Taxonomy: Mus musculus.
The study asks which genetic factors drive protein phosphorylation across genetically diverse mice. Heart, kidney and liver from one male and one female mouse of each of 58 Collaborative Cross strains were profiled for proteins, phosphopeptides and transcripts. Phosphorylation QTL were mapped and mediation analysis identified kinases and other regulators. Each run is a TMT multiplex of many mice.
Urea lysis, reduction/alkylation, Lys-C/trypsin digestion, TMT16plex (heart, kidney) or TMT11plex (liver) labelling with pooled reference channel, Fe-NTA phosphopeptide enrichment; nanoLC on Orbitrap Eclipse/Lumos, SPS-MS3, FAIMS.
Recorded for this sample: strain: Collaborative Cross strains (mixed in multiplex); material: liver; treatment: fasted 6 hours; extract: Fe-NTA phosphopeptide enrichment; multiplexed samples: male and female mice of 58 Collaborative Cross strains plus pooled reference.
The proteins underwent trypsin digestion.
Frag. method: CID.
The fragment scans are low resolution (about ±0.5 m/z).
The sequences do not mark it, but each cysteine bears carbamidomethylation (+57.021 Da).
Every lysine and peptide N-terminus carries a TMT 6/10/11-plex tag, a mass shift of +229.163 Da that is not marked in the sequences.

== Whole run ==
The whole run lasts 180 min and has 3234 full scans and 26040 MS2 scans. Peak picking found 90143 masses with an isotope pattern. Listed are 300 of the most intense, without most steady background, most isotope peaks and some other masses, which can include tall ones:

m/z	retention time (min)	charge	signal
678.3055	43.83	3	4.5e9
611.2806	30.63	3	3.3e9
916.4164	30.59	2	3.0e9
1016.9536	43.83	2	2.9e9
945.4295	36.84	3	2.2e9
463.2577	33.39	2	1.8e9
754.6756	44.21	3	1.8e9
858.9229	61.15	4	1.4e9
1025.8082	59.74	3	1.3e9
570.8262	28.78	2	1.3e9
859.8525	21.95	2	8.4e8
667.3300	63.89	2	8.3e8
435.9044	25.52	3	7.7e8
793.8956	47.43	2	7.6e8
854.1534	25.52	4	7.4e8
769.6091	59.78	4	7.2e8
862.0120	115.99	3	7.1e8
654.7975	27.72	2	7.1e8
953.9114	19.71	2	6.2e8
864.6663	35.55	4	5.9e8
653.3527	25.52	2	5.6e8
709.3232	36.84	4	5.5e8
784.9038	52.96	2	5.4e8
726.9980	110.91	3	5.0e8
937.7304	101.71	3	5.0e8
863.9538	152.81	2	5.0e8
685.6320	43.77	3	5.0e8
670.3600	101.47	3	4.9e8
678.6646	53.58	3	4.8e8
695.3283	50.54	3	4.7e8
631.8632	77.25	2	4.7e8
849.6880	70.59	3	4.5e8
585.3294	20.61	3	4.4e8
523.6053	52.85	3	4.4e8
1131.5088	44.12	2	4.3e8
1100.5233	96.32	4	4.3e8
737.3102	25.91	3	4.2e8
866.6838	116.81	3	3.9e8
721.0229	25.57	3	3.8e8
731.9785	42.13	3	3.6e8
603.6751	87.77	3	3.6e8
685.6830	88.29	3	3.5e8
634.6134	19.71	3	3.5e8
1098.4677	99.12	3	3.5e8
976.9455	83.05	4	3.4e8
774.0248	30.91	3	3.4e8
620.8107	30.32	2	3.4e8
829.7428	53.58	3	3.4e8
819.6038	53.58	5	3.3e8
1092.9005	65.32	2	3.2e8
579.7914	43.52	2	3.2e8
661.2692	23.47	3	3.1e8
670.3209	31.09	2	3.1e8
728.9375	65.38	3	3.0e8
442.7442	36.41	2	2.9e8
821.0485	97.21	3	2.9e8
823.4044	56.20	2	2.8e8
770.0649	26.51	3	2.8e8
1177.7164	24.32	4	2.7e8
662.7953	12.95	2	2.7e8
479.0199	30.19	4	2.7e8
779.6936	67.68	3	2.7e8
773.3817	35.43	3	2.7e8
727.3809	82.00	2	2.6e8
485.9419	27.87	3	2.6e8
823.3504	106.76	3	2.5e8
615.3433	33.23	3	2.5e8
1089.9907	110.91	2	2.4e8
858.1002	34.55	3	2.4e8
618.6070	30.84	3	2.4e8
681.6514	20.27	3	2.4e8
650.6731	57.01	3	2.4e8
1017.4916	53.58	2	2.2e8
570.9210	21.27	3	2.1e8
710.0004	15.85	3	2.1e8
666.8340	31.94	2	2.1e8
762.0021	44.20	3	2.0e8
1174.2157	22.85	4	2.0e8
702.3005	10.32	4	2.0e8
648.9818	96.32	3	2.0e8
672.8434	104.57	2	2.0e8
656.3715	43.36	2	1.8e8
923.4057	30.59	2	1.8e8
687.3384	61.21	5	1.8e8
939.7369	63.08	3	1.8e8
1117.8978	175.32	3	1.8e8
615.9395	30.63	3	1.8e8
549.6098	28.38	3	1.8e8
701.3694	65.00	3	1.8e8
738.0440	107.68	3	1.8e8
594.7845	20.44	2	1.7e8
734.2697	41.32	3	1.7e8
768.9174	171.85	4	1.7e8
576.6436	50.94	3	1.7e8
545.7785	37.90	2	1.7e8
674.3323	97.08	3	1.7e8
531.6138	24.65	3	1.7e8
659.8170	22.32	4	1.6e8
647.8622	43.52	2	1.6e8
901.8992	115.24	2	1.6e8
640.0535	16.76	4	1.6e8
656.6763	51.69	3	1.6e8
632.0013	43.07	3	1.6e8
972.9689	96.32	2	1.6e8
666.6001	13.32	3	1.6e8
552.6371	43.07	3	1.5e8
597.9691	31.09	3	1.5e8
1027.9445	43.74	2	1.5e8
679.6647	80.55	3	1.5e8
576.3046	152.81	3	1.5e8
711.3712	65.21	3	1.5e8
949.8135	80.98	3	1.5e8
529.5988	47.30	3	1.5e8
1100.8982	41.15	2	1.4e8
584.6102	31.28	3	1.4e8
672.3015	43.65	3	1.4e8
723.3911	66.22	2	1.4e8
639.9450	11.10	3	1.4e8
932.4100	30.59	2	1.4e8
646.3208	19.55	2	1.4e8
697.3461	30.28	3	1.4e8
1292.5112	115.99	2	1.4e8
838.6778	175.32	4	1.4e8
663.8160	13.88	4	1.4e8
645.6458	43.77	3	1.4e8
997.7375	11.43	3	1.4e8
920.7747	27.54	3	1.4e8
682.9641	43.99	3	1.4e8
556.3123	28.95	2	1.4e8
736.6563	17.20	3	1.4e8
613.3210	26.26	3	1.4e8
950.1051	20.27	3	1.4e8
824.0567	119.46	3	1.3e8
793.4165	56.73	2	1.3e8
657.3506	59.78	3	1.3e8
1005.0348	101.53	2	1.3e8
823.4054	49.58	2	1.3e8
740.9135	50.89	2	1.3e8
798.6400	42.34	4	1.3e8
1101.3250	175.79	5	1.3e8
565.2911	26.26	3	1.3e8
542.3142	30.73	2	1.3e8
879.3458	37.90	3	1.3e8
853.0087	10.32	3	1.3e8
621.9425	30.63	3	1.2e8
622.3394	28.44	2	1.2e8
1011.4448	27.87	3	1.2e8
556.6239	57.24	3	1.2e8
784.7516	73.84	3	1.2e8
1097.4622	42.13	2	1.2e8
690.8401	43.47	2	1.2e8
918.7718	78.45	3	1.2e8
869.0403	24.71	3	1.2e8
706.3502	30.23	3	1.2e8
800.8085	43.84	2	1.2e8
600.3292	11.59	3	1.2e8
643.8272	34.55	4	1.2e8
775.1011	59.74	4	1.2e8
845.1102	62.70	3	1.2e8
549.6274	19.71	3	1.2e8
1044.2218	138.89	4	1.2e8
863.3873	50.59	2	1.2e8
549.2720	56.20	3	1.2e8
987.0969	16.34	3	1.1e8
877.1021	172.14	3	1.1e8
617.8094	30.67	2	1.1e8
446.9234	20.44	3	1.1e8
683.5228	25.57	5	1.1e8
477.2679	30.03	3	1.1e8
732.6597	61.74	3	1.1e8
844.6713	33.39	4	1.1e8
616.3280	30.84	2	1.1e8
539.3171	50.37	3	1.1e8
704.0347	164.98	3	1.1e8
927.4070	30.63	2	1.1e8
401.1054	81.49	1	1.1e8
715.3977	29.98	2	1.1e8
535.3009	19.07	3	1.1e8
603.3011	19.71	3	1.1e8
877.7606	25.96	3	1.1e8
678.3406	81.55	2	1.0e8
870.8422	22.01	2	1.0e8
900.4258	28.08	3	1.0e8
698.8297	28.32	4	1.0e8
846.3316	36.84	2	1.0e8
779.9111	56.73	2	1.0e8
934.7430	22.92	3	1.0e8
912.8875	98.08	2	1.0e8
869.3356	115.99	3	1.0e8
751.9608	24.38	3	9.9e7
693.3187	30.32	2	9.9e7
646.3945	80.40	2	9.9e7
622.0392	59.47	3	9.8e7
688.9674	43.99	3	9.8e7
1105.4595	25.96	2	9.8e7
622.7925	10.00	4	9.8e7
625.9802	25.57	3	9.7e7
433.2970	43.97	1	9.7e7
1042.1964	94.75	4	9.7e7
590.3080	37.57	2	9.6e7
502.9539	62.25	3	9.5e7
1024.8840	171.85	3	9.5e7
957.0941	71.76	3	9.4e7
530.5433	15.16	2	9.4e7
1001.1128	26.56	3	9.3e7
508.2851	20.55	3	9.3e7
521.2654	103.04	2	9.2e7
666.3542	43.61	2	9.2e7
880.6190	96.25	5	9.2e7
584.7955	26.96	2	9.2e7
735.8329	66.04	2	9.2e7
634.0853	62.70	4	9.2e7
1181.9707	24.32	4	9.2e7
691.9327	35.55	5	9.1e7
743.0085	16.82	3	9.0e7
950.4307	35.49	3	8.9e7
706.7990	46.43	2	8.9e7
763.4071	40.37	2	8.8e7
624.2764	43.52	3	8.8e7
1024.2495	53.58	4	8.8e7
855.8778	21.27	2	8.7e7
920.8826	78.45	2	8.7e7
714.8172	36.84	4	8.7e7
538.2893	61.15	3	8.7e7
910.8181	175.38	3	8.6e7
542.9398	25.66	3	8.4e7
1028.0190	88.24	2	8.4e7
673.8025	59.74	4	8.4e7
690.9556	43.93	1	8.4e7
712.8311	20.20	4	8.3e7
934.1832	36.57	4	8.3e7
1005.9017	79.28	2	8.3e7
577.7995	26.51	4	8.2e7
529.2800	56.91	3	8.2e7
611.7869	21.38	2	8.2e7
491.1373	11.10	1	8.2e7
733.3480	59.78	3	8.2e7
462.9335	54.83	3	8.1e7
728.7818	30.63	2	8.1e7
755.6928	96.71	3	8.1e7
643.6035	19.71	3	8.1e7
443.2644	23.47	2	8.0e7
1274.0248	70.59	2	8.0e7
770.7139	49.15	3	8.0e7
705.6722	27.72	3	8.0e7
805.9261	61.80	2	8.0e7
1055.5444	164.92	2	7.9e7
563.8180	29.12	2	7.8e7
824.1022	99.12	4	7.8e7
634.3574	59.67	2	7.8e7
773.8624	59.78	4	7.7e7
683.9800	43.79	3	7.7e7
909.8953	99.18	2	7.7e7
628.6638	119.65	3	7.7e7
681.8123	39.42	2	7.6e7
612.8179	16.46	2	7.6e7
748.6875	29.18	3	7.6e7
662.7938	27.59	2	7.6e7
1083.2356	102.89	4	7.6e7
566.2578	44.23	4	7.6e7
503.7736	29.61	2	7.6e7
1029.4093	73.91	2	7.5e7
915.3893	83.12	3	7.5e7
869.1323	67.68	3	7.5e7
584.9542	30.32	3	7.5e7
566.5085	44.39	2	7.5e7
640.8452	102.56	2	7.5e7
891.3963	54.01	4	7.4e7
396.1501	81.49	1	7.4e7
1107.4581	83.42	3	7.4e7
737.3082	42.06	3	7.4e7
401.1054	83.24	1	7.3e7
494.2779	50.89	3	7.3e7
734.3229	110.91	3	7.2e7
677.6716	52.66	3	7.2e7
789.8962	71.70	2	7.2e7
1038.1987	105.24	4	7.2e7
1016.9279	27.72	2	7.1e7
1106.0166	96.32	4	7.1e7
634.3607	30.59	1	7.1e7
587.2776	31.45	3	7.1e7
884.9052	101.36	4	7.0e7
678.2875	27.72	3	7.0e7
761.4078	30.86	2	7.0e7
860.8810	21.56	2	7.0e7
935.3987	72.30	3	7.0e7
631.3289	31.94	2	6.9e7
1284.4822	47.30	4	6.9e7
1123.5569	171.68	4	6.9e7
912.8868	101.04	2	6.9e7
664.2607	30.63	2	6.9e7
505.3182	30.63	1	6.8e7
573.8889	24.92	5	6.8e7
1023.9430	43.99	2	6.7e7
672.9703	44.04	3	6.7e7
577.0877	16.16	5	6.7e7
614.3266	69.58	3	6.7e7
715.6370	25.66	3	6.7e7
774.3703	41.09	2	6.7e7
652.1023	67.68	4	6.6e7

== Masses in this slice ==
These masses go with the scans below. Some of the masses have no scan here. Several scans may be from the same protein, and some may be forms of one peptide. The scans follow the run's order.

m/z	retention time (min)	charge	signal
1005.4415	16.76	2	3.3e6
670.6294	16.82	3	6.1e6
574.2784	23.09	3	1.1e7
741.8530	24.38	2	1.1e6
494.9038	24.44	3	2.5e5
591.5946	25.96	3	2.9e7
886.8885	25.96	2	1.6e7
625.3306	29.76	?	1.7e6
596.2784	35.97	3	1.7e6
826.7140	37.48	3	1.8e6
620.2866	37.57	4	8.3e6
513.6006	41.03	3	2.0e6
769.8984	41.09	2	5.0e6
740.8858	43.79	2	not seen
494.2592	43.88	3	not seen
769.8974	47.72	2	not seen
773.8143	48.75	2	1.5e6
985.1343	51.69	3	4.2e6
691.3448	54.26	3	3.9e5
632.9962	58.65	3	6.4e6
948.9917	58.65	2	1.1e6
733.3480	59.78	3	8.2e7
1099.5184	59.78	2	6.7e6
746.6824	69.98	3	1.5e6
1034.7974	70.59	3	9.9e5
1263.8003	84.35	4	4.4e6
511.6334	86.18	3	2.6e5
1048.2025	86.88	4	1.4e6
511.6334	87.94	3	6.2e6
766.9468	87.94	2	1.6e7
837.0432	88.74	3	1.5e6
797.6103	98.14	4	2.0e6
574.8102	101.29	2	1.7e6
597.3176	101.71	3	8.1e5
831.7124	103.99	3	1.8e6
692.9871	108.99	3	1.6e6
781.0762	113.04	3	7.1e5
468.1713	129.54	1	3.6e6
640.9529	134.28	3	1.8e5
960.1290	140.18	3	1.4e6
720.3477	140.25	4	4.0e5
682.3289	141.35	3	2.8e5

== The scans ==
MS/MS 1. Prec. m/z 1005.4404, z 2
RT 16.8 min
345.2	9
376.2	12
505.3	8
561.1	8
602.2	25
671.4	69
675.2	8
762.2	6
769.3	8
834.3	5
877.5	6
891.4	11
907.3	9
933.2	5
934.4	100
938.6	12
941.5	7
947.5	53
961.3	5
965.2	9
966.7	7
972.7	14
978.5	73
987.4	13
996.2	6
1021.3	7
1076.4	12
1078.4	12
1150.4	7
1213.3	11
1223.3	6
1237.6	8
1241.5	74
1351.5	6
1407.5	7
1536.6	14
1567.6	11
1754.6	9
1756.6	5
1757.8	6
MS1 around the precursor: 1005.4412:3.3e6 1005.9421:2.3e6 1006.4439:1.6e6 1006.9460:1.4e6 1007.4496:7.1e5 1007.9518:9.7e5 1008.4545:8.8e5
Proposed sequence: DSENSGDSGYPS[Phospho]EK (0.99)
From: Eukaryotic elongation factor 2 kinase (Eef2k, O08796)
Identified fragments:
- y(1), 376.2
- y(2), 505.3
- y(4), 769.3
- y(7), 1076.4
- b(1), 345.2
- b(3), 561.1
- b(4), 675.2
- b(5), 762.2
- b(7), 934.4
- b(8), 1021.3
- b(9), 1078.4
- b(10), 1241.5
- y(4)-H3PO4, 671.4
- y(5)-H3PO4, 834.3
- y(6)-H3PO4, 891.4
- y(7)-H3PO4, 978.5
- y(9)-H3PO4, 1150.4
- y(10)-H3PO4, 1237.6
- y(11)-H3PO4, 1351.5
- y(13)-H3PO4, 1567.6
- b(10)-H2O, 1223.3
- b(12)-H3PO4, 1407.5
- b(13)-H3PO4, 1536.6
- prec-H2O++, 996.2

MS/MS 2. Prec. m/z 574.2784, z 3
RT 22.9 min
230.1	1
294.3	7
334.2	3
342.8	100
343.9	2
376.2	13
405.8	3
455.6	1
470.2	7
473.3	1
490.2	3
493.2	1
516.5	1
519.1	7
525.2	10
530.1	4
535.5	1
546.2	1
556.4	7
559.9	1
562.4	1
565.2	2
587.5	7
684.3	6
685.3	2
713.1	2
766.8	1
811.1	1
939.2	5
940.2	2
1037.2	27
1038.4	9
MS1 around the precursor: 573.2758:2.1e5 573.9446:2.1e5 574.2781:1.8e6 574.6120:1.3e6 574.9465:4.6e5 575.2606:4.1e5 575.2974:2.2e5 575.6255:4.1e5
Proposed sequence: DS[Phospho]PDSPEPPNK (0.50) or DSPDS[Phospho]PEPPNK (0.50)
The peaks do not settle the modification site.
From: Integrator complex subunit 13 (IntS13, Q8QZV7)
Identified fragments (best match):
- y(1), 376.2
- y(2), 490.2
- y(3), 587.5
- y(3)++, 294.3
- y(4), 684.3
- y(4)++, 342.8
- b(7), 1037.2
- b(6)-H3PO4++, 405.8
- b(7)-H3PO4, 939.2
- b(7)-H3PO4++, 470.2
- y(4) 13C, 685.3
- b(7)-H3PO4 13C, 940.2
- b(7) 13C, 1038.4

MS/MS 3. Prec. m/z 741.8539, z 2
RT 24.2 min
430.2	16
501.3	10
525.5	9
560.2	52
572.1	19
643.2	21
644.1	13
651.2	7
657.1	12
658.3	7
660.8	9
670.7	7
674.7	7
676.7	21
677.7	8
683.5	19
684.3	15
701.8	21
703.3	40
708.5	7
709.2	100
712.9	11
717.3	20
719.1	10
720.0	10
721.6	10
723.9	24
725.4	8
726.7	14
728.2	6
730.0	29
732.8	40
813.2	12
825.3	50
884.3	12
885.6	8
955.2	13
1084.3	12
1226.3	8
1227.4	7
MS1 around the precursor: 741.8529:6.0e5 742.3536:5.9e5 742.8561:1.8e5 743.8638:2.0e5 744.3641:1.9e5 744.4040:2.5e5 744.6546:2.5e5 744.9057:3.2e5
Proposed sequence: AEAAALS[Phospho]PQCR (0.85)
From: Epithelial splicing regulatory protein 2 (Esrp2, Q8K0G8)
Identified fragments:
- y(4), 560.2
- b(2), 430.2
- b(3), 501.3
- b(4), 572.1
- b(5), 643.2
- y(7)-H3PO4, 813.2
- y(8)-H3PO4, 884.3
- y(9)-H3PO4, 955.2
- y(10)-H3PO4, 1084.3
- b(7)-H3PO4, 825.3
- a(6), 728.2
- prec-H2O++, 732.8

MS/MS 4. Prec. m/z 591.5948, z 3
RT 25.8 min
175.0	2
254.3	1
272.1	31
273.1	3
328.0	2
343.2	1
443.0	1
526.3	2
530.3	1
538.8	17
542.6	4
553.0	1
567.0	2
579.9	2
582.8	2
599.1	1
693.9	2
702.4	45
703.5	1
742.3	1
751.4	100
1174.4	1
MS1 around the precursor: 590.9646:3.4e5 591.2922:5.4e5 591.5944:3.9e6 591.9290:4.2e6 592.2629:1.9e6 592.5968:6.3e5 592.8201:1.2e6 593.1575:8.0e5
Proposed sequence: S[Phospho]RDDLYDPDDPR (0.95) or SRDDLY[Phospho]DPDDPR (0.05)
The peaks do not settle the modification site.
From: Lipolysis-stimulated lipoprotein receptor (Lsr, Q99KG5)
Identified fragments (best match):
- y(1), 175.0
- y(2), 272.1
- b(7), 1174.4
- b(10)++, 751.4
- b(7)-H3PO4++, 538.8
- b(10)-H3PO4++, 702.4

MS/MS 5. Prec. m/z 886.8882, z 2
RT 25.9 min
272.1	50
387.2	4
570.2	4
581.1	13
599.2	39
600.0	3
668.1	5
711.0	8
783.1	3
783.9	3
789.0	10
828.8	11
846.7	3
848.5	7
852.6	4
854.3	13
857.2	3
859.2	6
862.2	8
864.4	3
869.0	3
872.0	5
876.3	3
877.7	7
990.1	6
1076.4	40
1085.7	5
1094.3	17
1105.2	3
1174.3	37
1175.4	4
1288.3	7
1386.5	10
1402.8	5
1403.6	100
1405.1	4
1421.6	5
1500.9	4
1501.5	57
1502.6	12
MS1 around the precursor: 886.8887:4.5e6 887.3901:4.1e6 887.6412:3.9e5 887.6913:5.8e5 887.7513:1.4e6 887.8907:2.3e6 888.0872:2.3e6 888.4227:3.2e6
Proposed sequence: S[Phospho]RDDLYDPDDPR (0.99)
From: Lipolysis-stimulated lipoprotein receptor (Lsr, Q99KG5)
Identified fragments:
- y(2), 272.1
- y(3), 387.2
- y(5), 599.2
- y(9), 1105.2
- b(3), 668.1
- b(4), 783.1
- b(7), 1174.3
- b(9), 1386.5
- b(10), 1501.5
- y(5)-H2O, 581.1
- y(7)-H2O, 859.2
- b(3)-H3PO4, 570.2
- b(7)-H3PO4, 1076.4
- b(9)-H3PO4, 1288.3
- b(10)-H3PO4, 1403.6
- prec-H2O++, 877.7
- y(5) 13C, 600.0
- b(7) 13C, 1175.4
- b(10) 13C, 1502.6

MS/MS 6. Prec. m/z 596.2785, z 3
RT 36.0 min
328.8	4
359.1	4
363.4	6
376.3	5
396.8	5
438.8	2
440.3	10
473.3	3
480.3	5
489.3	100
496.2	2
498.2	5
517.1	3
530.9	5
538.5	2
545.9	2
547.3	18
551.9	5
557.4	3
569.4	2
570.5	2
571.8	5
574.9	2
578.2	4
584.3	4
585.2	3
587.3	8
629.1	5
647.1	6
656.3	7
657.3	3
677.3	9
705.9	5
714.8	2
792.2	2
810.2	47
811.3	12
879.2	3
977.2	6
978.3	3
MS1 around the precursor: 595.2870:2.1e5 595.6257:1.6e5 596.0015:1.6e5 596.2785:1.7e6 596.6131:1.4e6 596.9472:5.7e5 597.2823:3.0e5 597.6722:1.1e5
Proposed sequence: SQDSYPGS[Phospho]PSLSPR (0.90)
From: Ran-binding protein 10 (Ranbp10, Q6VN19)
Identified fragments:
- y(3), 359.1
- y(6), 656.3
- y(9), 977.2
- y(9)++, 489.3
- b(4), 647.1
- b(5), 810.2
- b(11)++, 714.8
- b(5)-H2O, 792.2
- b(8)-H3PO4++, 517.1
- y(9)-H3PO4++ or y(8)++, 440.3
- y(6) 13C, 657.3
- b(5) 13C, 811.3
- y(9) 13C, 978.3

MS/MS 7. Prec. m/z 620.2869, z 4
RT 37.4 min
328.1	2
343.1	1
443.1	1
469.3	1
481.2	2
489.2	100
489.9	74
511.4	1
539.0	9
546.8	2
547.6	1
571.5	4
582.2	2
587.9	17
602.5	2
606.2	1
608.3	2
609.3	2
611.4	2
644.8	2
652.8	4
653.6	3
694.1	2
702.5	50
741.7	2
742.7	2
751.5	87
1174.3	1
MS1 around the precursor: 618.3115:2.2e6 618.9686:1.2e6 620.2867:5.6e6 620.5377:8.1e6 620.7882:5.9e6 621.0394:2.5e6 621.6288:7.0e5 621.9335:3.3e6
Proposed sequence: S[Phospho]RDDLYDPDDPRDLPHSR (0.90)
From: Lipolysis-stimulated lipoprotein receptor (Lsr, Q99KG5)
Identified fragments:
- y(8)++, 489.2
- y(11)++, 652.8
- b(7)++, 587.9
- b(10)++, 751.5
- b(7)-H3PO4++, 539.0
- b(9)-H3PO4++, 644.8
- b(10)-H3PO4++, 702.5

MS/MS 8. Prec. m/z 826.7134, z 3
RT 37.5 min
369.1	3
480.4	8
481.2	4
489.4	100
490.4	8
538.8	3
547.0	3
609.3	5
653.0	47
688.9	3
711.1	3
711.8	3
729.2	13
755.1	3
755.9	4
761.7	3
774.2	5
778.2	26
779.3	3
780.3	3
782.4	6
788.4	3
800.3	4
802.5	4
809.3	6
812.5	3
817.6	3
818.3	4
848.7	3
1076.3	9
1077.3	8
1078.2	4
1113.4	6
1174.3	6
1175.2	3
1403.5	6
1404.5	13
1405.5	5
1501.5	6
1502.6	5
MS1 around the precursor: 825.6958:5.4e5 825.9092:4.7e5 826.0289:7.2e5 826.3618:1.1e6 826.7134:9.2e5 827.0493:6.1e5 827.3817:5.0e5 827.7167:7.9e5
Proposed sequence: S[Phospho]RDDLYDPDDPRDLPHSR (0.90)
From: Lipolysis-stimulated lipoprotein receptor (Lsr, Q99KG5)
Identified fragments:
- y(5), 609.3
- y(8)++, 489.4
- y(9)++, 547.0
- y(11)++, 653.0
- y(14)++, 848.7
- b(7), 1174.3
- b(10), 1501.5
- b(7)-H3PO4, 1076.3
- b(7)-H3PO4++, 538.8
- b(10)-H3PO4, 1403.5
- a(1), 369.1
- b(7) 13C, 1175.2
- b(10) 13C, 1502.6

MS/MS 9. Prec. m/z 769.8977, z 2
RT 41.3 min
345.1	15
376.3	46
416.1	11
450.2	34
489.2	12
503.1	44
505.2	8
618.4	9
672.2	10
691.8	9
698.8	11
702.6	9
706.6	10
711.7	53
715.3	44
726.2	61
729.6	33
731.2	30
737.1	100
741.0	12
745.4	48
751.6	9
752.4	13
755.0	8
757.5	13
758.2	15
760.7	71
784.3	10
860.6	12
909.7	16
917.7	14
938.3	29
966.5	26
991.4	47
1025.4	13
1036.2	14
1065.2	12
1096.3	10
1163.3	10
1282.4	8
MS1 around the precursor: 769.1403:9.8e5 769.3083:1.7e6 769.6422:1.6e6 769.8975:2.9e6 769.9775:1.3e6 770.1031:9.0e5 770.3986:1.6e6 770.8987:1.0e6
Proposed sequence: DASPGS[Phospho]PLEK (0.98)
From: Hydroxymethylglutaryl-CoA synthase, mitochondrial (Hmgcs2, P54869)
Identified fragments:
- y(1), 376.3
- y(2), 505.2
- y(3), 618.4
- y(4), 715.3
- b(1), 345.1
- b(2), 416.1
- b(3), 503.1
- b(9), 1163.3
- y(5)-H3PO4, 784.3
- y(7)-H3PO4, 938.3
- y(8)-H3PO4, 1025.4
- b(6)-H3PO4, 726.2
- prec-H2O++, 760.7

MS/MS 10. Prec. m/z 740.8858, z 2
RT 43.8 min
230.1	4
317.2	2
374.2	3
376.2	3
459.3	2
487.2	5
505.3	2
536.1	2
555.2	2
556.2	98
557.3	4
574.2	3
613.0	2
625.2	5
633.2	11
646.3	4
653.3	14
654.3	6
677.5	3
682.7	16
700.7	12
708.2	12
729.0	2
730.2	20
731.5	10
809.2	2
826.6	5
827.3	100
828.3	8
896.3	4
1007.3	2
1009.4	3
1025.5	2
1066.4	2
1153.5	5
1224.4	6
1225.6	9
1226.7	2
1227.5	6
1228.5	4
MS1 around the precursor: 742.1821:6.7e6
Proposed sequence: SGLS[Phospho]PPPCK (0.99)
From: Epithelial splicing regulatory protein 2 (Esrp2, Q8K0G8)
Identified fragments:
- y(1), 376.2
- y(2), 536.1
- y(3), 633.2
- y(4), 730.2
- y(5), 827.3
- b(1), 317.2
- b(2), 374.2
- b(3), 487.2
- y(6)-H3PO4, 896.3
- y(7)-H3PO4, 1009.4
- y(7)-H3PO4++, 505.3
- y(8)-H3PO4, 1066.4
- b(4)-H3PO4, 556.2
- b(5)-H3PO4, 653.3
- b(8)-H3PO4, 1007.3
- prec-H2O++, 731.5
- b(4)-H3PO4 13C, 557.3
- y(5) 13C, 828.3

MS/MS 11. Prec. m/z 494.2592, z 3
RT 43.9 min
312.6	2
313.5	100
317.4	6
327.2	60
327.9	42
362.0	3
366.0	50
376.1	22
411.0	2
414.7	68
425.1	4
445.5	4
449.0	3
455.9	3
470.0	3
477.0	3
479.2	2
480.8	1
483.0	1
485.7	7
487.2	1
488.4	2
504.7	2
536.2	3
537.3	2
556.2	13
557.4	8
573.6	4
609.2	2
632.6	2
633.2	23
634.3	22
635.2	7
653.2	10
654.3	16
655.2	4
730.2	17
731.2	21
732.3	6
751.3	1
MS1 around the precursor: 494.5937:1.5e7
The same neutral mass as scan 10, in a different charge state and at about the same time. Recurring here: scan 10's y(1), y(2), y(3) and y(4).
Proposed sequence: SGLS[Phospho]PPPCK (0.95)
From: Epithelial splicing regulatory protein 2 (Esrp2, Q8K0G8)
Identified fragments:
- y(1), 376.1
- y(2), 536.2
- y(3), 633.2
- y(4), 730.2
- y(4)++, 366.0
- y(5)++, 414.7
- b(4), 654.3
- b(4)++, 327.9
- b(5), 751.3
- y(8)-H2O++, 573.6
- b(4)-H3PO4, 556.2
- b(5)-H3PO4, 653.2
- b(5)-H3PO4++, 327.2
- b(4) 13C, 655.2

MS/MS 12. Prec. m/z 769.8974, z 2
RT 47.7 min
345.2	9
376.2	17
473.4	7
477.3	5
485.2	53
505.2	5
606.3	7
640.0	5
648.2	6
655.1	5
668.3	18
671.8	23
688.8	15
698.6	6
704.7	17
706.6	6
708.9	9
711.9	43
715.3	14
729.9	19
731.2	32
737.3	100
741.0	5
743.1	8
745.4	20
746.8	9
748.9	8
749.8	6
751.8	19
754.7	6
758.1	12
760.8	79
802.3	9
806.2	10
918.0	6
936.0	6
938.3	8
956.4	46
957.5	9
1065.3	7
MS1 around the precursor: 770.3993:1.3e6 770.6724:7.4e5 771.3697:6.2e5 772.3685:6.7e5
Same precursor as scan 9, but 6 min later. A modification may sit on another residue here, which would move the fragments between the two sites. Shared peaks include scan 9's b(1), y(1), y(2) and y(4).
Proposed sequence: DAS[Phospho]PGSPLEK (0.99)
From: Hydroxymethylglutaryl-CoA synthase, mitochondrial (Hmgcs2, P54869)
Identified fragments:
- y(1), 376.2
- y(2), 505.2
- y(4), 715.3
- y(5), 802.3
- y(7), 956.4
- b(1), 345.2
- b(5), 737.3
- y(7)-H2O, 938.3
- b(3)-H3PO4, 485.2
- b(6)-H2O, 806.2
- b(9)-H3PO4, 1065.3
- prec-H2O++, 760.8
- y(7) 13C, 957.5

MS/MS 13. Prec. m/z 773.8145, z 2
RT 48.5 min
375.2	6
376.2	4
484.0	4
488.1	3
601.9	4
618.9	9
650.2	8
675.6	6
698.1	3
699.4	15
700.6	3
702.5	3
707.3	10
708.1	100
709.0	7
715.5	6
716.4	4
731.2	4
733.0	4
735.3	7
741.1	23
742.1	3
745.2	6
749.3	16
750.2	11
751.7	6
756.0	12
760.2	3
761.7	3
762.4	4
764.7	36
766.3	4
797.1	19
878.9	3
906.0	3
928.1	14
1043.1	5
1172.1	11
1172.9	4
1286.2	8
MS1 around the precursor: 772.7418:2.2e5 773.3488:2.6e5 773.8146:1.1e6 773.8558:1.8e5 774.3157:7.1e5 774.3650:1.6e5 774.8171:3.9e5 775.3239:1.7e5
Proposed sequence: SS[Phospho]PSEMDENEL (0.80) or S[Phospho]SPSEMDENEL (0.10)
The peaks do not settle the modification site.
From: TRAF-interacting protein with FHA domain-containing protein A (Tifa, Q793I8)
Identified fragments (best match):
- y(3), 375.2
- y(5), 618.9
- b(2), 484.0
- b(5), 797.1
- b(6), 928.1
- b(7), 1043.1
- b(8), 1172.1
- b(9), 1286.2
- y(6)-NH3, 733.0
- b(4)-H2O, 650.2
- b(5)-H3PO4, 699.4
- prec-H2O++, 764.7
- b(5)-H3PO4 13C, 700.6

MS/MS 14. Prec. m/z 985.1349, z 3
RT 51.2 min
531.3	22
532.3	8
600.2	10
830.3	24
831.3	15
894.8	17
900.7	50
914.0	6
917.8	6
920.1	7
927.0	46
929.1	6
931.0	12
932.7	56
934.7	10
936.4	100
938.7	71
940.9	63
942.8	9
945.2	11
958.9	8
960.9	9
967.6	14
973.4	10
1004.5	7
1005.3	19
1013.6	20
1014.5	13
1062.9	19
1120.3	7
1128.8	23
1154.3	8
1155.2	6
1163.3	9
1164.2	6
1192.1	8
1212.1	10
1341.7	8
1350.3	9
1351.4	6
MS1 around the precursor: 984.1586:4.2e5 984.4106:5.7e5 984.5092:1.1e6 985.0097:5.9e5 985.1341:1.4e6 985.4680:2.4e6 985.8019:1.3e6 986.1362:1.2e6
Proposed sequence: SVDALDDINRPGSTESGRSS[Phospho]PPSSGR (0.30) or SVDALDDINRPGSTESGRS[Phospho]SPPSSGR (0.10) or SVDALDDINRPGSTES[Phospho]GRSSPPSSGR (0.05) or SVDALDDINRPGS[Phospho]TESGRSSPPSSGR (0.05)
The peaks do not settle the modification site.
From: Lipolysis-stimulated lipoprotein receptor (Lsr, Q99KG5), if the peptide is right
Identified fragments (best match):
- y(6), 600.2
- y(11), 1154.3
- y(19)++, 1005.3
- y(20)++, 1062.9
- y(21)++, 1120.3
- y(23)++, 1212.1
- b(3), 531.3
- b(6), 830.3
- b(7), 945.2
- b(15)++, 900.7
- b(25)+++, 927.0
- y(20)-H3PO4++, 1013.6
- b(20)-H3PO4++, 1128.8
- b(3) 13C, 532.3
- b(6) 13C, 831.3
- y(11) 13C, 1155.2

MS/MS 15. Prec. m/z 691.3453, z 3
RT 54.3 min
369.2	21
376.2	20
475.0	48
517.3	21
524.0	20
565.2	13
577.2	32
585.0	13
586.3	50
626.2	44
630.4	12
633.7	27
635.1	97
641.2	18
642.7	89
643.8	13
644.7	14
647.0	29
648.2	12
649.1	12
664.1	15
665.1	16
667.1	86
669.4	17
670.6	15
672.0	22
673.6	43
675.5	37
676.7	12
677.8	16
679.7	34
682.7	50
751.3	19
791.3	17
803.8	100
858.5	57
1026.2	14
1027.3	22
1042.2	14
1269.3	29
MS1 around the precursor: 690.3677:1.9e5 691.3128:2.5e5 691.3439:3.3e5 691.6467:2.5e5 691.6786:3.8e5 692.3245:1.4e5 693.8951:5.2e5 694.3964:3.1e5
Proposed sequence: unknown

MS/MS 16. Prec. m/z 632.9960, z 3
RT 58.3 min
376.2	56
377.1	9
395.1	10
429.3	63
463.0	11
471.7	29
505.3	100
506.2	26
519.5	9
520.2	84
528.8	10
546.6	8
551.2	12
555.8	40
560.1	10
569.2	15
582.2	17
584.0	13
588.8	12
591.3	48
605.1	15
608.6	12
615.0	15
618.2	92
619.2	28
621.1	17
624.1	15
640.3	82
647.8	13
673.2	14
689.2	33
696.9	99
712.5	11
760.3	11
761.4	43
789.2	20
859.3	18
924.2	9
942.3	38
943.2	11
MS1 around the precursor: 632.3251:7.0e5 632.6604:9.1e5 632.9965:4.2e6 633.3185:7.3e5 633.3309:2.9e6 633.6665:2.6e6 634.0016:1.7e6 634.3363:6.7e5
Proposed sequence: AAATEDAT[Phospho]PAALEK (0.85) or AAAT[Phospho]EDATPAALEK (0.10)
The peaks do not settle the modification site.
From: Hepatic sodium/bile acid cotransporter (Slc10a1, O08705)
Identified fragments (best match):
- y(1), 376.2
- y(2), 505.3
- y(3), 618.2
- y(4), 689.2
- y(5), 760.3
- y(6)++, 429.3
- b(5), 673.2
- b(7), 859.3
- b(9)++, 569.2
- b(10)++, 605.1
- b(11)++, 640.3
- b(12)++, 696.9
- b(13)++, 761.4
- b(8)-H3PO4, 942.3
- b(8)-H3PO4++, 471.7
- b(11)-H3PO4++, 591.3
- b(12)-H3PO4++, 647.8
- b(13)-H3PO4++, 712.5
- y(7)++ or b(9)-H3PO4++, 520.2
- b(10)-H3PO4++ or y(8)++, 555.8
- y(1) 13C, 377.1
- y(2) 13C, 506.2
- y(3) 13C, 619.2
- b(8)-H3PO4 13C, 943.2

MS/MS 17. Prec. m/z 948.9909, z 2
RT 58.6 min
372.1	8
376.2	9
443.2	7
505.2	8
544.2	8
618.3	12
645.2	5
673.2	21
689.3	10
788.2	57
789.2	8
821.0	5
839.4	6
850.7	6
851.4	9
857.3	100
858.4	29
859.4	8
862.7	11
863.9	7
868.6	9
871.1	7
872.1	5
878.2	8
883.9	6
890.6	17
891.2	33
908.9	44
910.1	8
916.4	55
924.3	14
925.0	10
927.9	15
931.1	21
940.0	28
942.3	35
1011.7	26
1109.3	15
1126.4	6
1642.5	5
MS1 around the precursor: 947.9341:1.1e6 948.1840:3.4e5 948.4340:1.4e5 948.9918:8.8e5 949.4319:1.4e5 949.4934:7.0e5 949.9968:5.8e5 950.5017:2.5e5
The same neutral mass as scan 16, at another charge and at about the same time. Recurring here: scan 16's b(5), y(1), y(2), y(3) and y(4).
Proposed sequence: AAATEDAT[Phospho]PAALEK (0.99)
From: Hepatic sodium/bile acid cotransporter (Slc10a1, O08705)
Identified fragments:
- y(1), 376.2
- y(2), 505.2
- y(3), 618.3
- y(4), 689.3
- y(6), 857.3
- y(8), 1109.3
- b(2), 372.1
- b(3), 443.2
- b(4), 544.2
- b(5), 673.2
- b(6), 788.2
- y(6)-H2O, 839.4
- y(8)-H3PO4, 1011.7
- y(9)-H3PO4, 1126.4
- b(8)-H3PO4, 942.3
- a(5), 645.2
- prec-H2O++, 940.0
- b(6) 13C, 789.2
- y(6) 13C, 858.4

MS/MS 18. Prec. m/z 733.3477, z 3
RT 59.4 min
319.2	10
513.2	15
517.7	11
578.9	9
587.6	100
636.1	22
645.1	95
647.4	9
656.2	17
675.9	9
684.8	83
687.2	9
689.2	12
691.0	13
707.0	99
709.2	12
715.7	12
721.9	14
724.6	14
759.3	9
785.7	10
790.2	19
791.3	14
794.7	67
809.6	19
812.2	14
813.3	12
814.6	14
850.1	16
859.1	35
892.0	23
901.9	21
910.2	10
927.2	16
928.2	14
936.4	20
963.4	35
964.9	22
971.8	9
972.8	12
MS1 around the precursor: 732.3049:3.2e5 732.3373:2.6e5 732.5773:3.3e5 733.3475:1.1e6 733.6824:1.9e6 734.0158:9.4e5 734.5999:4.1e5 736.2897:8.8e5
Proposed sequence: S[Phospho]VDALDDINRPGSTESGR (0.99)
From: Lipolysis-stimulated lipoprotein receptor (Lsr, Q99KG5)
Identified fragments:
- y(3), 319.2
- y(8), 790.2
- y(11)++, 587.6
- y(12)++, 645.1
- y(14)++, 759.3
- y(15)++, 794.7
- y(17)++, 901.9
- b(10)-H3PO4++, 656.2
- b(17)-H3PO4++, 963.4
- b(3)-H3PO4 or b(7)++, 513.2

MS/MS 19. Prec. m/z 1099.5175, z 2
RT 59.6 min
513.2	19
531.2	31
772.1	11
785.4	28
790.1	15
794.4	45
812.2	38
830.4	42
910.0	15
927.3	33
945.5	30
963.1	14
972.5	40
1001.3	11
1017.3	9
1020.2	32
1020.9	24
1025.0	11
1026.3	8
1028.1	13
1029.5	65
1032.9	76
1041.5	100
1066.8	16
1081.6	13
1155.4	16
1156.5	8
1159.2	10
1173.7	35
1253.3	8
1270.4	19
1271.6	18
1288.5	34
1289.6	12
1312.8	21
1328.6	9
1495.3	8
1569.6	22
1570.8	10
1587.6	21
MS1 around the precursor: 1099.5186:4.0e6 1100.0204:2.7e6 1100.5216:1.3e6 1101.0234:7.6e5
Proposed sequence: S[Phospho]VDALDDINRPGSTESGR (0.85)
From: Lipolysis-stimulated lipoprotein receptor (Lsr, Q99KG5)
Identified fragments:
- y(8), 790.1
- y(11), 1173.7
- y(12), 1288.5
- y(15), 1587.6
- y(15)++, 794.4
- y(8)-H2O, 772.1
- y(11)-H2O, 1155.4
- y(12)-H2O, 1270.4
- y(15)-H2O, 1569.6
- y(15)-H2O++, 785.4
- b(3)-H3PO4, 513.2
- b(6)-H3PO4, 812.2
- b(7)-H3PO4, 927.3
- y(10)++ or y(5)-H2O, 531.2
- y(12)-H2O 13C, 1271.6
- y(12) 13C, 1289.6
- y(15)-H2O 13C, 1570.8

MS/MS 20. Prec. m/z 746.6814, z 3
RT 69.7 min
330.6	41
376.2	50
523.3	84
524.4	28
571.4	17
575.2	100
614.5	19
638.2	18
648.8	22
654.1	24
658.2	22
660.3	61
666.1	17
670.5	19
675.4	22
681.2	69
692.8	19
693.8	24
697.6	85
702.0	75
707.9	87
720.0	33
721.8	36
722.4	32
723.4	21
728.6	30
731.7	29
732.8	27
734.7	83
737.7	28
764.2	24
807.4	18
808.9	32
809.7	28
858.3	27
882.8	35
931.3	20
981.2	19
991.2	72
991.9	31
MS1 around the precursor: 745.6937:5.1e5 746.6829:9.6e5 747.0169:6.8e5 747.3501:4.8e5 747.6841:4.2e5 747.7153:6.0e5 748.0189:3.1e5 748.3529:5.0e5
Proposed sequence: TECGSTGS[Phospho]PASSFHFK (0.90) or TECGST[Phospho]GSPASSFHFK (0.05)
The peaks do not settle the modification site.
From: Eukaryotic elongation factor 2 kinase (Eef2k, O08796)
Identified fragments (best match):
- y(1), 376.2
- y(2), 523.3
- y(3), 660.3
- y(4), 807.4
- y(6), 981.2
- y(8)++, 575.2
- y(11)++, 737.7
- b(5), 764.2
- b(14)++, 858.3
- y(10)-H3PO4++, 638.2
- b(15)-H3PO4++, 882.8
- y(2) 13C, 524.4

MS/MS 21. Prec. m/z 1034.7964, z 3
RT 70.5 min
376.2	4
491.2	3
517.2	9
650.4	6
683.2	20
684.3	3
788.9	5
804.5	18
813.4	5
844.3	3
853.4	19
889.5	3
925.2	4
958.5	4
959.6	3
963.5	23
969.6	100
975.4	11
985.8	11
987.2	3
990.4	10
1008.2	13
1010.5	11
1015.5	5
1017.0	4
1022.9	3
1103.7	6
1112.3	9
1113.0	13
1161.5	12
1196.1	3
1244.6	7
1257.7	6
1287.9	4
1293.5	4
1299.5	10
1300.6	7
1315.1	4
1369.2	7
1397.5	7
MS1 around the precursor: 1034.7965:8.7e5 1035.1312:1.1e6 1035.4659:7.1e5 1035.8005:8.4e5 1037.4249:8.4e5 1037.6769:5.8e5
Proposed sequence: TGEPS[Phospho]PPHDVLHEPPDTVS[Phospho]DDDK (0.80) or TGEPS[Phospho]PPHDVLHEPPDT[Phospho]VSDDDK (0.20)
The peaks do not settle the modification site.
From: RalA-binding protein 1 (Ralbp1, Q62172)
Identified fragments (best match):
- y(1), 376.2
- y(2), 491.2
- y(10), 1397.5
- y(17)++, 1113.0
- y(18)++, 1161.5
- y(20)++, 1293.5
- b(3), 517.2
- b(7), 975.4
- b(12)++, 788.9
- b(13)++, 853.4
- b(16)++, 1008.2
- y(7)-H3PO4, 990.4
- y(10)-H3PO4, 1299.5
- y(10)-H3PO4++, 650.4
- y(16)-H3PO4++, 1015.5
- y(19)-H3PO4++, 1196.1
- y(20)-H3PO4++, 1244.6
- b(5)-H3PO4, 683.2
- b(13)-H3PO4++, 804.5
- b(13)-H2O++, 844.3
- b(21)-H3PO4++, 1257.7
- b(22)-H3PO4++, 1315.1
- b(5)-H3PO4 13C, 684.3

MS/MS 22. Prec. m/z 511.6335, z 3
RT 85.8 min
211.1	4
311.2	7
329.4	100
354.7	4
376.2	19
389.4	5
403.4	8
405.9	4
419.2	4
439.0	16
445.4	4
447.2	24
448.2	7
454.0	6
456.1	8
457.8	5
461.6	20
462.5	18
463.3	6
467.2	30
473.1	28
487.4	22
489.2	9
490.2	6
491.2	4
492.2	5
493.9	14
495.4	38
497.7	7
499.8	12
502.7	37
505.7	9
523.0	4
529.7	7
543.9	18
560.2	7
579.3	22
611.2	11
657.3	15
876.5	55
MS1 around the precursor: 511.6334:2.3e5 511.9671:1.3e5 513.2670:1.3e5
Proposed sequence: S[Phospho]TIPPAPLAK (0.55) or ST[Phospho]IPPAPLAK (0.40)
The peaks do not settle the modification site.
From: Hydroxymethylglutaryl-CoA synthase, mitochondrial (Hmgcs2, P54869)
Identified fragments (best match):
- y(1), 376.2
- y(2), 447.2
- y(4), 657.3
- y(4)++, 329.4
- y(7)++, 461.6
- b(3), 611.2
- b(6), 876.5
- b(6)++, 439.0
- b(7)++, 487.4
- b(8)++, 543.9
- b(9)++, 579.3
- prec-H2O+++, 505.7
- y(2) 13C, 448.2

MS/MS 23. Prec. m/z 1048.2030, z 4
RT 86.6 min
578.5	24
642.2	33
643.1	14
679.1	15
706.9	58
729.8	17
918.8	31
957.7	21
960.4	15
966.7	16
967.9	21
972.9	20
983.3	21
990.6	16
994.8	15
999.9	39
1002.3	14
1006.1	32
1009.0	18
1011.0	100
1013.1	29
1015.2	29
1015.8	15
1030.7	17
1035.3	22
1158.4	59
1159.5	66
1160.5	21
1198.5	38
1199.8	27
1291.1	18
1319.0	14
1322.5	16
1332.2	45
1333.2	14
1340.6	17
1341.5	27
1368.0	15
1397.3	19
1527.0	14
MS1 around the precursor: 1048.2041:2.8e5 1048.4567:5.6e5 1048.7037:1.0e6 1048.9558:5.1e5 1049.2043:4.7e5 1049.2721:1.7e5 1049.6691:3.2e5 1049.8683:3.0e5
Proposed sequence: SQPHSSTSNQETSDSEMEMEAEHY[Phospho]PNGVLESVSTR (0.25) or SQPHSSTSNQETS[Phospho]DSEMEMEAEHYPNGVLESVSTR (0.10) or SQPHSSTSNQETSDS[Phospho]EMEMEAEHYPNGVLESVSTR (0.10)
The peaks do not settle the modification site.
From: Ran-binding protein 10 (Ranbp10, Q6VN19), if the peptide is right
Identified fragments (best match):
- y(11), 1158.4
- y(17)++, 999.9
- b(9)++, 578.5
- b(10)++, 642.2
- b(11)++, 706.9
- b(16)++, 966.7

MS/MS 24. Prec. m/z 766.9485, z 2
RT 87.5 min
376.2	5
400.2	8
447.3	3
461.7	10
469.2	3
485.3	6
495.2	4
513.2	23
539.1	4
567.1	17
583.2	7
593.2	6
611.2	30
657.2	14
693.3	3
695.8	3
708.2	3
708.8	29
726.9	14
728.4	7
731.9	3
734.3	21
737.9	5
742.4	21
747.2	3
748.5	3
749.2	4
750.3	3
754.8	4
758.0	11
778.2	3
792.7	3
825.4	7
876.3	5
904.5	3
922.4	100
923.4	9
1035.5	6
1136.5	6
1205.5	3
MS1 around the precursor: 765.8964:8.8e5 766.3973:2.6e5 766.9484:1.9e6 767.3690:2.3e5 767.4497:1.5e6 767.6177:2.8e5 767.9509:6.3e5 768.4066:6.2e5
Proposed sequence: S[Phospho]TIPPAPLAK (0.95)
From: Hydroxymethylglutaryl-CoA synthase, mitochondrial (Hmgcs2, P54869)
Identified fragments:
- y(1), 376.2
- y(2), 447.3
- y(4), 657.2
- y(5), 728.4
- y(6), 825.4
- y(7), 922.4
- y(7)++, 461.7
- y(8), 1035.5
- y(9), 1136.5
- b(3), 611.2
- b(4), 708.2
- b(6), 876.3
- y(7)-H2O, 904.5
- b(2)-H3PO4, 400.2
- b(3)-H3PO4, 513.2
- b(3)-H2O, 593.2
- b(6)-H3PO4, 778.2
- a(3), 583.2
- prec-H2O++, 758.0
- y(7) 13C, 923.4

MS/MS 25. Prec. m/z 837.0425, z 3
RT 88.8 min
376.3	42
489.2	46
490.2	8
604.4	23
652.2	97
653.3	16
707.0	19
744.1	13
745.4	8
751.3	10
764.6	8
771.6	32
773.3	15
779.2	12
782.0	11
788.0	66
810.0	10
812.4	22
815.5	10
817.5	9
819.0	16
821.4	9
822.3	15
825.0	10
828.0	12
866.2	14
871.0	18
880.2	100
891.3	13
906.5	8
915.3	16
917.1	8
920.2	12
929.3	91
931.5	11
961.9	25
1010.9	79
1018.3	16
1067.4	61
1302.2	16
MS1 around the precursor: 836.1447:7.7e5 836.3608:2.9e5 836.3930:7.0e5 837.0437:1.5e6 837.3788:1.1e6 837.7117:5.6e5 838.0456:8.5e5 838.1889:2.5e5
Proposed sequence: SYTYM[Oxidation]ES[Phospho]DPEDDVYLK (0.95)
From: Large ribosomal subunit protein uL1m (Mrpl1, Q99N96)
Identified fragments:
- y(2), 489.2
- y(3), 652.2
- y(4), 751.3
- y(5), 866.2
- y(8)++, 604.4
- y(11)++, 810.0
- b(4), 744.1
- b(5), 891.3
- b(8), 1302.2
- b(10)++, 764.6
- b(11)++, 822.3
- b(13)++, 929.3
- b(14)++, 1010.9
- b(15)++, 1067.4
- b(11)-H3PO4++, 773.3
- b(13)-H2O++, 920.2
- b(14)-H3PO4++, 961.9
- b(15)-H3PO4++, 1018.3
- y(1) or y(4)++, 376.3
- b(12)++ or b(13)-H3PO4++, 880.2
- y(2) 13C, 490.2
- y(3) 13C, 653.3

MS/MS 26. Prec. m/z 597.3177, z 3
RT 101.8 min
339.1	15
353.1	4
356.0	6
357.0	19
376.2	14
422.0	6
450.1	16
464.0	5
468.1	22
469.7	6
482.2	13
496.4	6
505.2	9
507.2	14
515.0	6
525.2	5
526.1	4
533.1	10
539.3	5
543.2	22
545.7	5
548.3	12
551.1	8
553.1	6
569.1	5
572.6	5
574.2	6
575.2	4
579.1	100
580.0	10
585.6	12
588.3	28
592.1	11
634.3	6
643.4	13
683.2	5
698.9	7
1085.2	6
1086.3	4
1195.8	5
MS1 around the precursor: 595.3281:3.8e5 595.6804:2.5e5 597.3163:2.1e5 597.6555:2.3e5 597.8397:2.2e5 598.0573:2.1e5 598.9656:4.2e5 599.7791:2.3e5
Proposed sequence: VS[Phospho]PYSLEISEK (0.35) or VSPYS[Phospho]LEISEK (0.25) or VSPY[Phospho]SLEISEK (0.25)
The peaks do not settle the modification site.
From: tRNA endonuclease ANKZF1 (Ankzf1, Q80UU1)
Identified fragments (best match):
- y(1), 376.2
- y(2), 505.2
- y(3), 592.1
- y(4)++, 353.1
- b(5)++, 422.0
- b(7), 1085.2
- b(7)++, 543.2
- b(9)++, 643.4
- y(3)-H2O, 574.2
- b(6)-H2O++, 469.7
- b(9)-H2O++, 634.3
- b(10)-H2O++, 698.9
- a(2), 468.1
- b(7) 13C, 1086.3

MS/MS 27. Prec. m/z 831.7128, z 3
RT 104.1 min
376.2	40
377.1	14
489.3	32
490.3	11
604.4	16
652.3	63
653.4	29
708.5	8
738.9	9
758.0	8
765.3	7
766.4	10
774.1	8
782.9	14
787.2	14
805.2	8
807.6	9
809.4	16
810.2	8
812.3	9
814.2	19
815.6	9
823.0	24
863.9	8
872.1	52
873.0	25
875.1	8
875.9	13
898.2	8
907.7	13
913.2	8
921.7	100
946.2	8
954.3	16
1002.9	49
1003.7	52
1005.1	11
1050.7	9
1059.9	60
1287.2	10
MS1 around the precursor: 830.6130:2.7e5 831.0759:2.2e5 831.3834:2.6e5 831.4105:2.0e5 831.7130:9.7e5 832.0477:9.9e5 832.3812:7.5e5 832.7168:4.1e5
Against scan 25, this peptide measures about 15.99 Da lighter. The peaks in common include that scan's y(2), y(3) and y(8)++. Shifted by that mass, divided by the ion's charge: that scan's b(11)++ to 814.2, b(13)++ to 921.7, b(14)++ to 1002.9, b(15)++ to 1059.9.
Proposed sequence: SYTYMES[Phospho]DPEDDVYLK (0.65) or SYT[Phospho]YMESDPEDDVYLK (0.10) or S[Phospho]YTYMESDPEDDVYLK (0.10)
The peaks do not settle the modification site.
From: Large ribosomal subunit protein uL1m (Mrpl1, Q99N96)
Identified fragments (best match):
- y(1), 376.2
- y(2), 489.3
- y(3), 652.3
- y(8)++, 604.4
- y(12)++, 875.9
- b(11)++, 814.2
- b(12)++, 872.1
- b(13)++, 921.7
- b(14)++, 1002.9
- b(15)++, 1059.9
- b(11)-H3PO4++, 765.3
- b(11)-H2O++, 805.2
- b(12)-H3PO4++, 823.0
- b(14)-H3PO4++, 954.3
- y(1) 13C, 377.1
- y(2) 13C, 490.3
- y(3) 13C, 653.4

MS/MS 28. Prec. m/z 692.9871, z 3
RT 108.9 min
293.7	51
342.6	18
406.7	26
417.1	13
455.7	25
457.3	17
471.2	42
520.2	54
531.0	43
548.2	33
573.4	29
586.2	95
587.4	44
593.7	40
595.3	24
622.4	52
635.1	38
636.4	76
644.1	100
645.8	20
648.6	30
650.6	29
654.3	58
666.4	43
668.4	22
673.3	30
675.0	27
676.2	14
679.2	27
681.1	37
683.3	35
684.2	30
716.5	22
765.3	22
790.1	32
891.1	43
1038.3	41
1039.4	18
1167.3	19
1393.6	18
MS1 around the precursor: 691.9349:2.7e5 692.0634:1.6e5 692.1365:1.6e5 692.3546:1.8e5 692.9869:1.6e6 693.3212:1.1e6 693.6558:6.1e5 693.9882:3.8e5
Proposed sequence: RMS[Phospho]PEEFTEIMNQR (0.99)
From: Hydroxymethylglutaryl-CoA synthase, mitochondrial (Hmgcs2, P54869)
Identified fragments:
- y(3), 417.1
- y(4), 548.2
- y(6), 790.1
- y(7), 891.1
- y(8), 1038.3
- y(9), 1167.3
- y(10)++, 648.6
- y(11), 1393.6
- b(5)++, 455.7
- b(7)++, 593.7
- b(8)++, 644.1
- b(10)++, 765.3
- b(3)-H3PO4, 586.2
- b(3)-H3PO4++, 293.7
- b(4)-H3PO4, 683.3
- b(5)-H3PO4++, 406.7
- b(6)-H3PO4++, 471.2
- b(8)-H3PO4++, 595.3
- b(10)-H3PO4++, 716.5
- b(3)++ or b(4)-H3PO4++, 342.6
- b(6)++ or y(8)++, 520.2
- b(3)-H3PO4 13C, 587.4
- y(8) 13C, 1039.4

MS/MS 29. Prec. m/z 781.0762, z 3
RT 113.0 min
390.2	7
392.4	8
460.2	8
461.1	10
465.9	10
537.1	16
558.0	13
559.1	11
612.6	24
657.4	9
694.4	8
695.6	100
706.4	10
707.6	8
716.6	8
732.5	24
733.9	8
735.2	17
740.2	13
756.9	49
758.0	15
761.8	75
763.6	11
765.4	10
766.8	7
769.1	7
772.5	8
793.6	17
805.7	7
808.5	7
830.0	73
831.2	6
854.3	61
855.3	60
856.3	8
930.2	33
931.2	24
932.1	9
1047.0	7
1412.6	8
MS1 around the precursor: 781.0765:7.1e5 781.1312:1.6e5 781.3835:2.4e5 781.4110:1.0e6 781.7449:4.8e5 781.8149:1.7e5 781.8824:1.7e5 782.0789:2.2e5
Proposed sequence: LAAQLGAPS[Phospho]PPVPDSAVASAGR (0.90)
From: tRNA endonuclease ANKZF1 (Ankzf1, Q80UU1)
Identified fragments:
- y(4), 390.2
- y(5), 461.1
- y(10), 930.2
- y(10)++, 465.9
- y(13)++, 612.6
- y(14)++, 695.6
- y(17)++, 808.5
- b(6)++, 392.4
- b(7), 854.3
- b(12)++, 706.4
- y(15)-H2O++, 735.2
- b(6)-H2O, 765.4
- b(12)-H3PO4++, 657.4
- b(14)-H3PO4++, 763.6
- y(10) 13C, 931.2

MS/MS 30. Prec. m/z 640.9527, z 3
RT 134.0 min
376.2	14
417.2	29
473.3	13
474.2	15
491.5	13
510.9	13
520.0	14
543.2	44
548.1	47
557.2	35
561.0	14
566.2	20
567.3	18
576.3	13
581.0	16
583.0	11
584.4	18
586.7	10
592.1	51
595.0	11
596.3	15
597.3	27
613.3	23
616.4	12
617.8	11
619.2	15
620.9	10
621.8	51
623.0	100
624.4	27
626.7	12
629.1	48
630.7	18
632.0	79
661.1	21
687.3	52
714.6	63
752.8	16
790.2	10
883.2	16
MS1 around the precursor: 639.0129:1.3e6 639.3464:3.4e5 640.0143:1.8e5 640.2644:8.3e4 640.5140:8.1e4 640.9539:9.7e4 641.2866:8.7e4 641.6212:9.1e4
Against scan 28, the neutral mass is about 156.10 Da lighter. The peaks in common include scan 28's y(3), y(4) and y(6). Moved by the same mass, divided by the ion's charge: that scan's b(8)++ to 566.2 (b(7)++ here), b(10)++ to 687.3 (b(9)++ here).
Proposed sequence: MS[Phospho]PEEFTEIMNQR (0.85)
From: Hydroxymethylglutaryl-CoA synthase, mitochondrial (Hmgcs2, P54869)
Identified fragments:
- y(3), 417.2
- y(4), 548.1
- y(5), 661.1
- y(6), 790.2
- y(8)++, 520.0
- y(9)++, 584.4
- b(5), 883.2
- b(7)++, 566.2
- b(8)++, 630.7
- b(9)++, 687.3
- b(10)++, 752.8
- b(7)-H2O++, 557.2
- b(8)-H2O++, 621.8

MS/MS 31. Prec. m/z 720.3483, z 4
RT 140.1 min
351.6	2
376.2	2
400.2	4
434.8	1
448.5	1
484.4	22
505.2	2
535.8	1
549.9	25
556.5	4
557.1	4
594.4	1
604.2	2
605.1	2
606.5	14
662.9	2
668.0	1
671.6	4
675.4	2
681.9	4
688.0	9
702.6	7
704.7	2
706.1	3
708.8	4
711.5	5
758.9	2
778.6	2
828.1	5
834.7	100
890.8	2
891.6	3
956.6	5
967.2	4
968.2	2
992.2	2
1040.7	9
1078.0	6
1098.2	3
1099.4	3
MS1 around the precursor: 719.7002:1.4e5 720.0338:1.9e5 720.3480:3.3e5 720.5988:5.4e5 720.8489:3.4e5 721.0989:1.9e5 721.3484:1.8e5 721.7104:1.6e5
Proposed sequence: T[Phospho]PPPPPAMIPMRPPYGYPGDFDR (0.90)
From: Lipolysis-stimulated lipoprotein receptor (Lsr, Q99KG5)
Identified fragments:
- y(6), 706.1
- y(14)++, 834.7
- y(14)+++, 556.5
- y(15)++, 890.8
- y(18)++, 1040.7
- b(3), 605.1
- b(7), 967.2
- b(7)++, 484.4
- b(8), 1098.2
- b(8)++, 549.9
- b(9)++, 606.5
- b(4)-H3PO4, 604.2
- y(6)-H2O or y(18)-H2O+++, 688.0
- b(7) 13C, 968.2

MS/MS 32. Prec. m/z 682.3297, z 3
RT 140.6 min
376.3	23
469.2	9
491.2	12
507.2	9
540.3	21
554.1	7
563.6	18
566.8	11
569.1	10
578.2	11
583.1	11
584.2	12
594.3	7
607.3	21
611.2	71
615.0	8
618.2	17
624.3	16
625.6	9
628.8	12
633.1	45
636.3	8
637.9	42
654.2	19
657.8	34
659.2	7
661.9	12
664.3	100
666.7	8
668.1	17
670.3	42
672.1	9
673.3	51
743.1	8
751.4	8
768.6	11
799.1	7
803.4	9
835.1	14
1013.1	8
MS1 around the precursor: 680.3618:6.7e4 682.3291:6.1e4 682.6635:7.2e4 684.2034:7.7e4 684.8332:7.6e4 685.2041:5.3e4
Proposed sequence: LM[Oxidation]FNDFLSSS[Phospho]SDK (0.40) or LM[Oxidation]FNDFLSS[Phospho]SSDK (0.30) or LM[Oxidation]FNDFLSSSS[Phospho]DK (0.15)
The peaks do not settle the modification site.
From: Hydroxymethylglutaryl-CoA synthase, mitochondrial (Hmgcs2, P54869)
Identified fragments (best match):
- y(1), 376.3
- y(2), 491.2
- y(3), 578.2
- b(4), 751.4
- b(6)++, 507.2
- b(7)++, 563.6
- b(8)++, 607.3

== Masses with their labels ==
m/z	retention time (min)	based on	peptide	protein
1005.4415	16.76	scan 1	DSENSGDSGYPS[Phospho]EK	Eef2k
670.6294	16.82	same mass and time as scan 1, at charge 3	DSENSGDSGYPS[Phospho]EK	Eef2k
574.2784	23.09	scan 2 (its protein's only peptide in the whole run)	DS[Phospho]PDSPEPPNK (site uncertain)	IntS13 (rests on one peptide)
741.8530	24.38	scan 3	AEAAALS[Phospho]PQCR	Esrp2
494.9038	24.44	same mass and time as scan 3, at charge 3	AEAAALS[Phospho]PQCR	Esrp2
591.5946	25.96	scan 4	S[Phospho]RDDLYDPDDPR (site uncertain)	Lsr
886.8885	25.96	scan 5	S[Phospho]RDDLYDPDDPR	Lsr
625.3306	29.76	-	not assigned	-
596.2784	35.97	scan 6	SQDSYPGS[Phospho]PSLSPR	Ranbp10
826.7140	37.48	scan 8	S[Phospho]RDDLYDPDDPRDLPHSR	Lsr
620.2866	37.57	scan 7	S[Phospho]RDDLYDPDDPRDLPHSR	Lsr
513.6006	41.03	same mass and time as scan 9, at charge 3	DASPGS[Phospho]PLEK	Hmgcs2
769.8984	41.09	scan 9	DASPGS[Phospho]PLEK	Hmgcs2
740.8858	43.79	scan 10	SGLS[Phospho]PPPCK	Esrp2
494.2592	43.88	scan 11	SGLS[Phospho]PPPCK	Esrp2
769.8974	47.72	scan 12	DAS[Phospho]PGSPLEK	Hmgcs2
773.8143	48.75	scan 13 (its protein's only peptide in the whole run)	SS[Phospho]PSEMDENEL (site uncertain)	Tifa (rests on one peptide)
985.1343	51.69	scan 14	SVDALDDINRPGSTESGRSS[Phospho]PPSSGR (only a guess)	Lsr, if the peptide is right
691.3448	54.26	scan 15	not assigned	-
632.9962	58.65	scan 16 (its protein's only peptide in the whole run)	AAATEDAT[Phospho]PAALEK (site uncertain)	Slc10a1 (rests on one peptide)
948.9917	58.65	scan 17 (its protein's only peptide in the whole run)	AAATEDAT[Phospho]PAALEK	Slc10a1 (rests on one peptide)
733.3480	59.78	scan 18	S[Phospho]VDALDDINRPGSTESGR	Lsr
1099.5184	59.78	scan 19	S[Phospho]VDALDDINRPGSTESGR	Lsr
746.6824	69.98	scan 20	TECGSTGS[Phospho]PASSFHFK (site uncertain)	Eef2k
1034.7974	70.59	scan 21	TGEPS[Phospho]PPHDVLHEPPDTVS[Phospho]DDDK (site uncertain)	Ralbp1
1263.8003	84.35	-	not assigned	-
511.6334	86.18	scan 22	S[Phospho]TIPPAPLAK (site uncertain)	Hmgcs2
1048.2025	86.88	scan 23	SQPHSSTSNQETSDSEMEMEAEHY[Phospho]PNGVLESVSTR (only a guess)	Ranbp10, if the peptide is right
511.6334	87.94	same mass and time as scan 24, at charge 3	S[Phospho]TIPPAPLAK	Hmgcs2
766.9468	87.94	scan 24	S[Phospho]TIPPAPLAK	Hmgcs2
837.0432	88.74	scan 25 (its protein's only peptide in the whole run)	SYTYM[Oxidation]ES[Phospho]DPEDDVYLK	Mrpl1 (rests on one peptide)
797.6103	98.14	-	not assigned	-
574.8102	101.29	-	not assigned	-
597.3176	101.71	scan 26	VS[Phospho]PYSLEISEK (site uncertain)	Ankzf1
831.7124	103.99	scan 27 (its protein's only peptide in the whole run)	SYTYMES[Phospho]DPEDDVYLK (site uncertain)	Mrpl1 (rests on one peptide)
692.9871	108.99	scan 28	RMS[Phospho]PEEFTEIMNQR	Hmgcs2
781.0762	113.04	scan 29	LAAQLGAPS[Phospho]PPVPDSAVASAGR	Ankzf1
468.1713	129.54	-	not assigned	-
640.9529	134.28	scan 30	MS[Phospho]PEEFTEIMNQR	Hmgcs2
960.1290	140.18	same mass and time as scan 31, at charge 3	T[Phospho]PPPPPAMIPMRPPYGYPGDFDR	Lsr
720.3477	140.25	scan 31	T[Phospho]PPPPPAMIPMRPPYGYPGDFDR	Lsr
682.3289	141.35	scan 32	LM[Oxidation]FNDFLSSS[Phospho]SDK (site uncertain)	Hmgcs2

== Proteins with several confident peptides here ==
- Scans 1 and 20: 2 peptides of Eukaryotic elongation factor 2 kinase (Eef2k, O08796). These scans cover residues 66-81 and 433-446 of its 724 residues.
- Scans 3, 10 and 11: 2 peptides of Epithelial splicing regulatory protein 2 (Esrp2, Q8K0G8). These scans cover residues 77-87 and 560-568 of its 717 residues.
- Scans 4, 5, 7, 8, 18, 19 and 31: 4 peptides of Lipolysis-stimulated lipoprotein receptor (Lsr, Q99KG5). These scans cover residues 283-305, 436-453 and 473-490 of its 594 residues. Scan 14 may belong here too.
- Scans 9, 12, 22, 24, 28, 30 and 32: 5 peptides of Hydroxymethylglutaryl-CoA synthase, mitochondrial (Hmgcs2, P54869). These scans cover residues 37-46, 315-327, 428-437 and 454-467 of its 508 residues.
- Scans 26 and 29: 2 peptides of tRNA endonuclease ANKZF1 (Ankzf1, Q80UU1). These scans cover residues 85-95 and 688-709 of its 748 residues.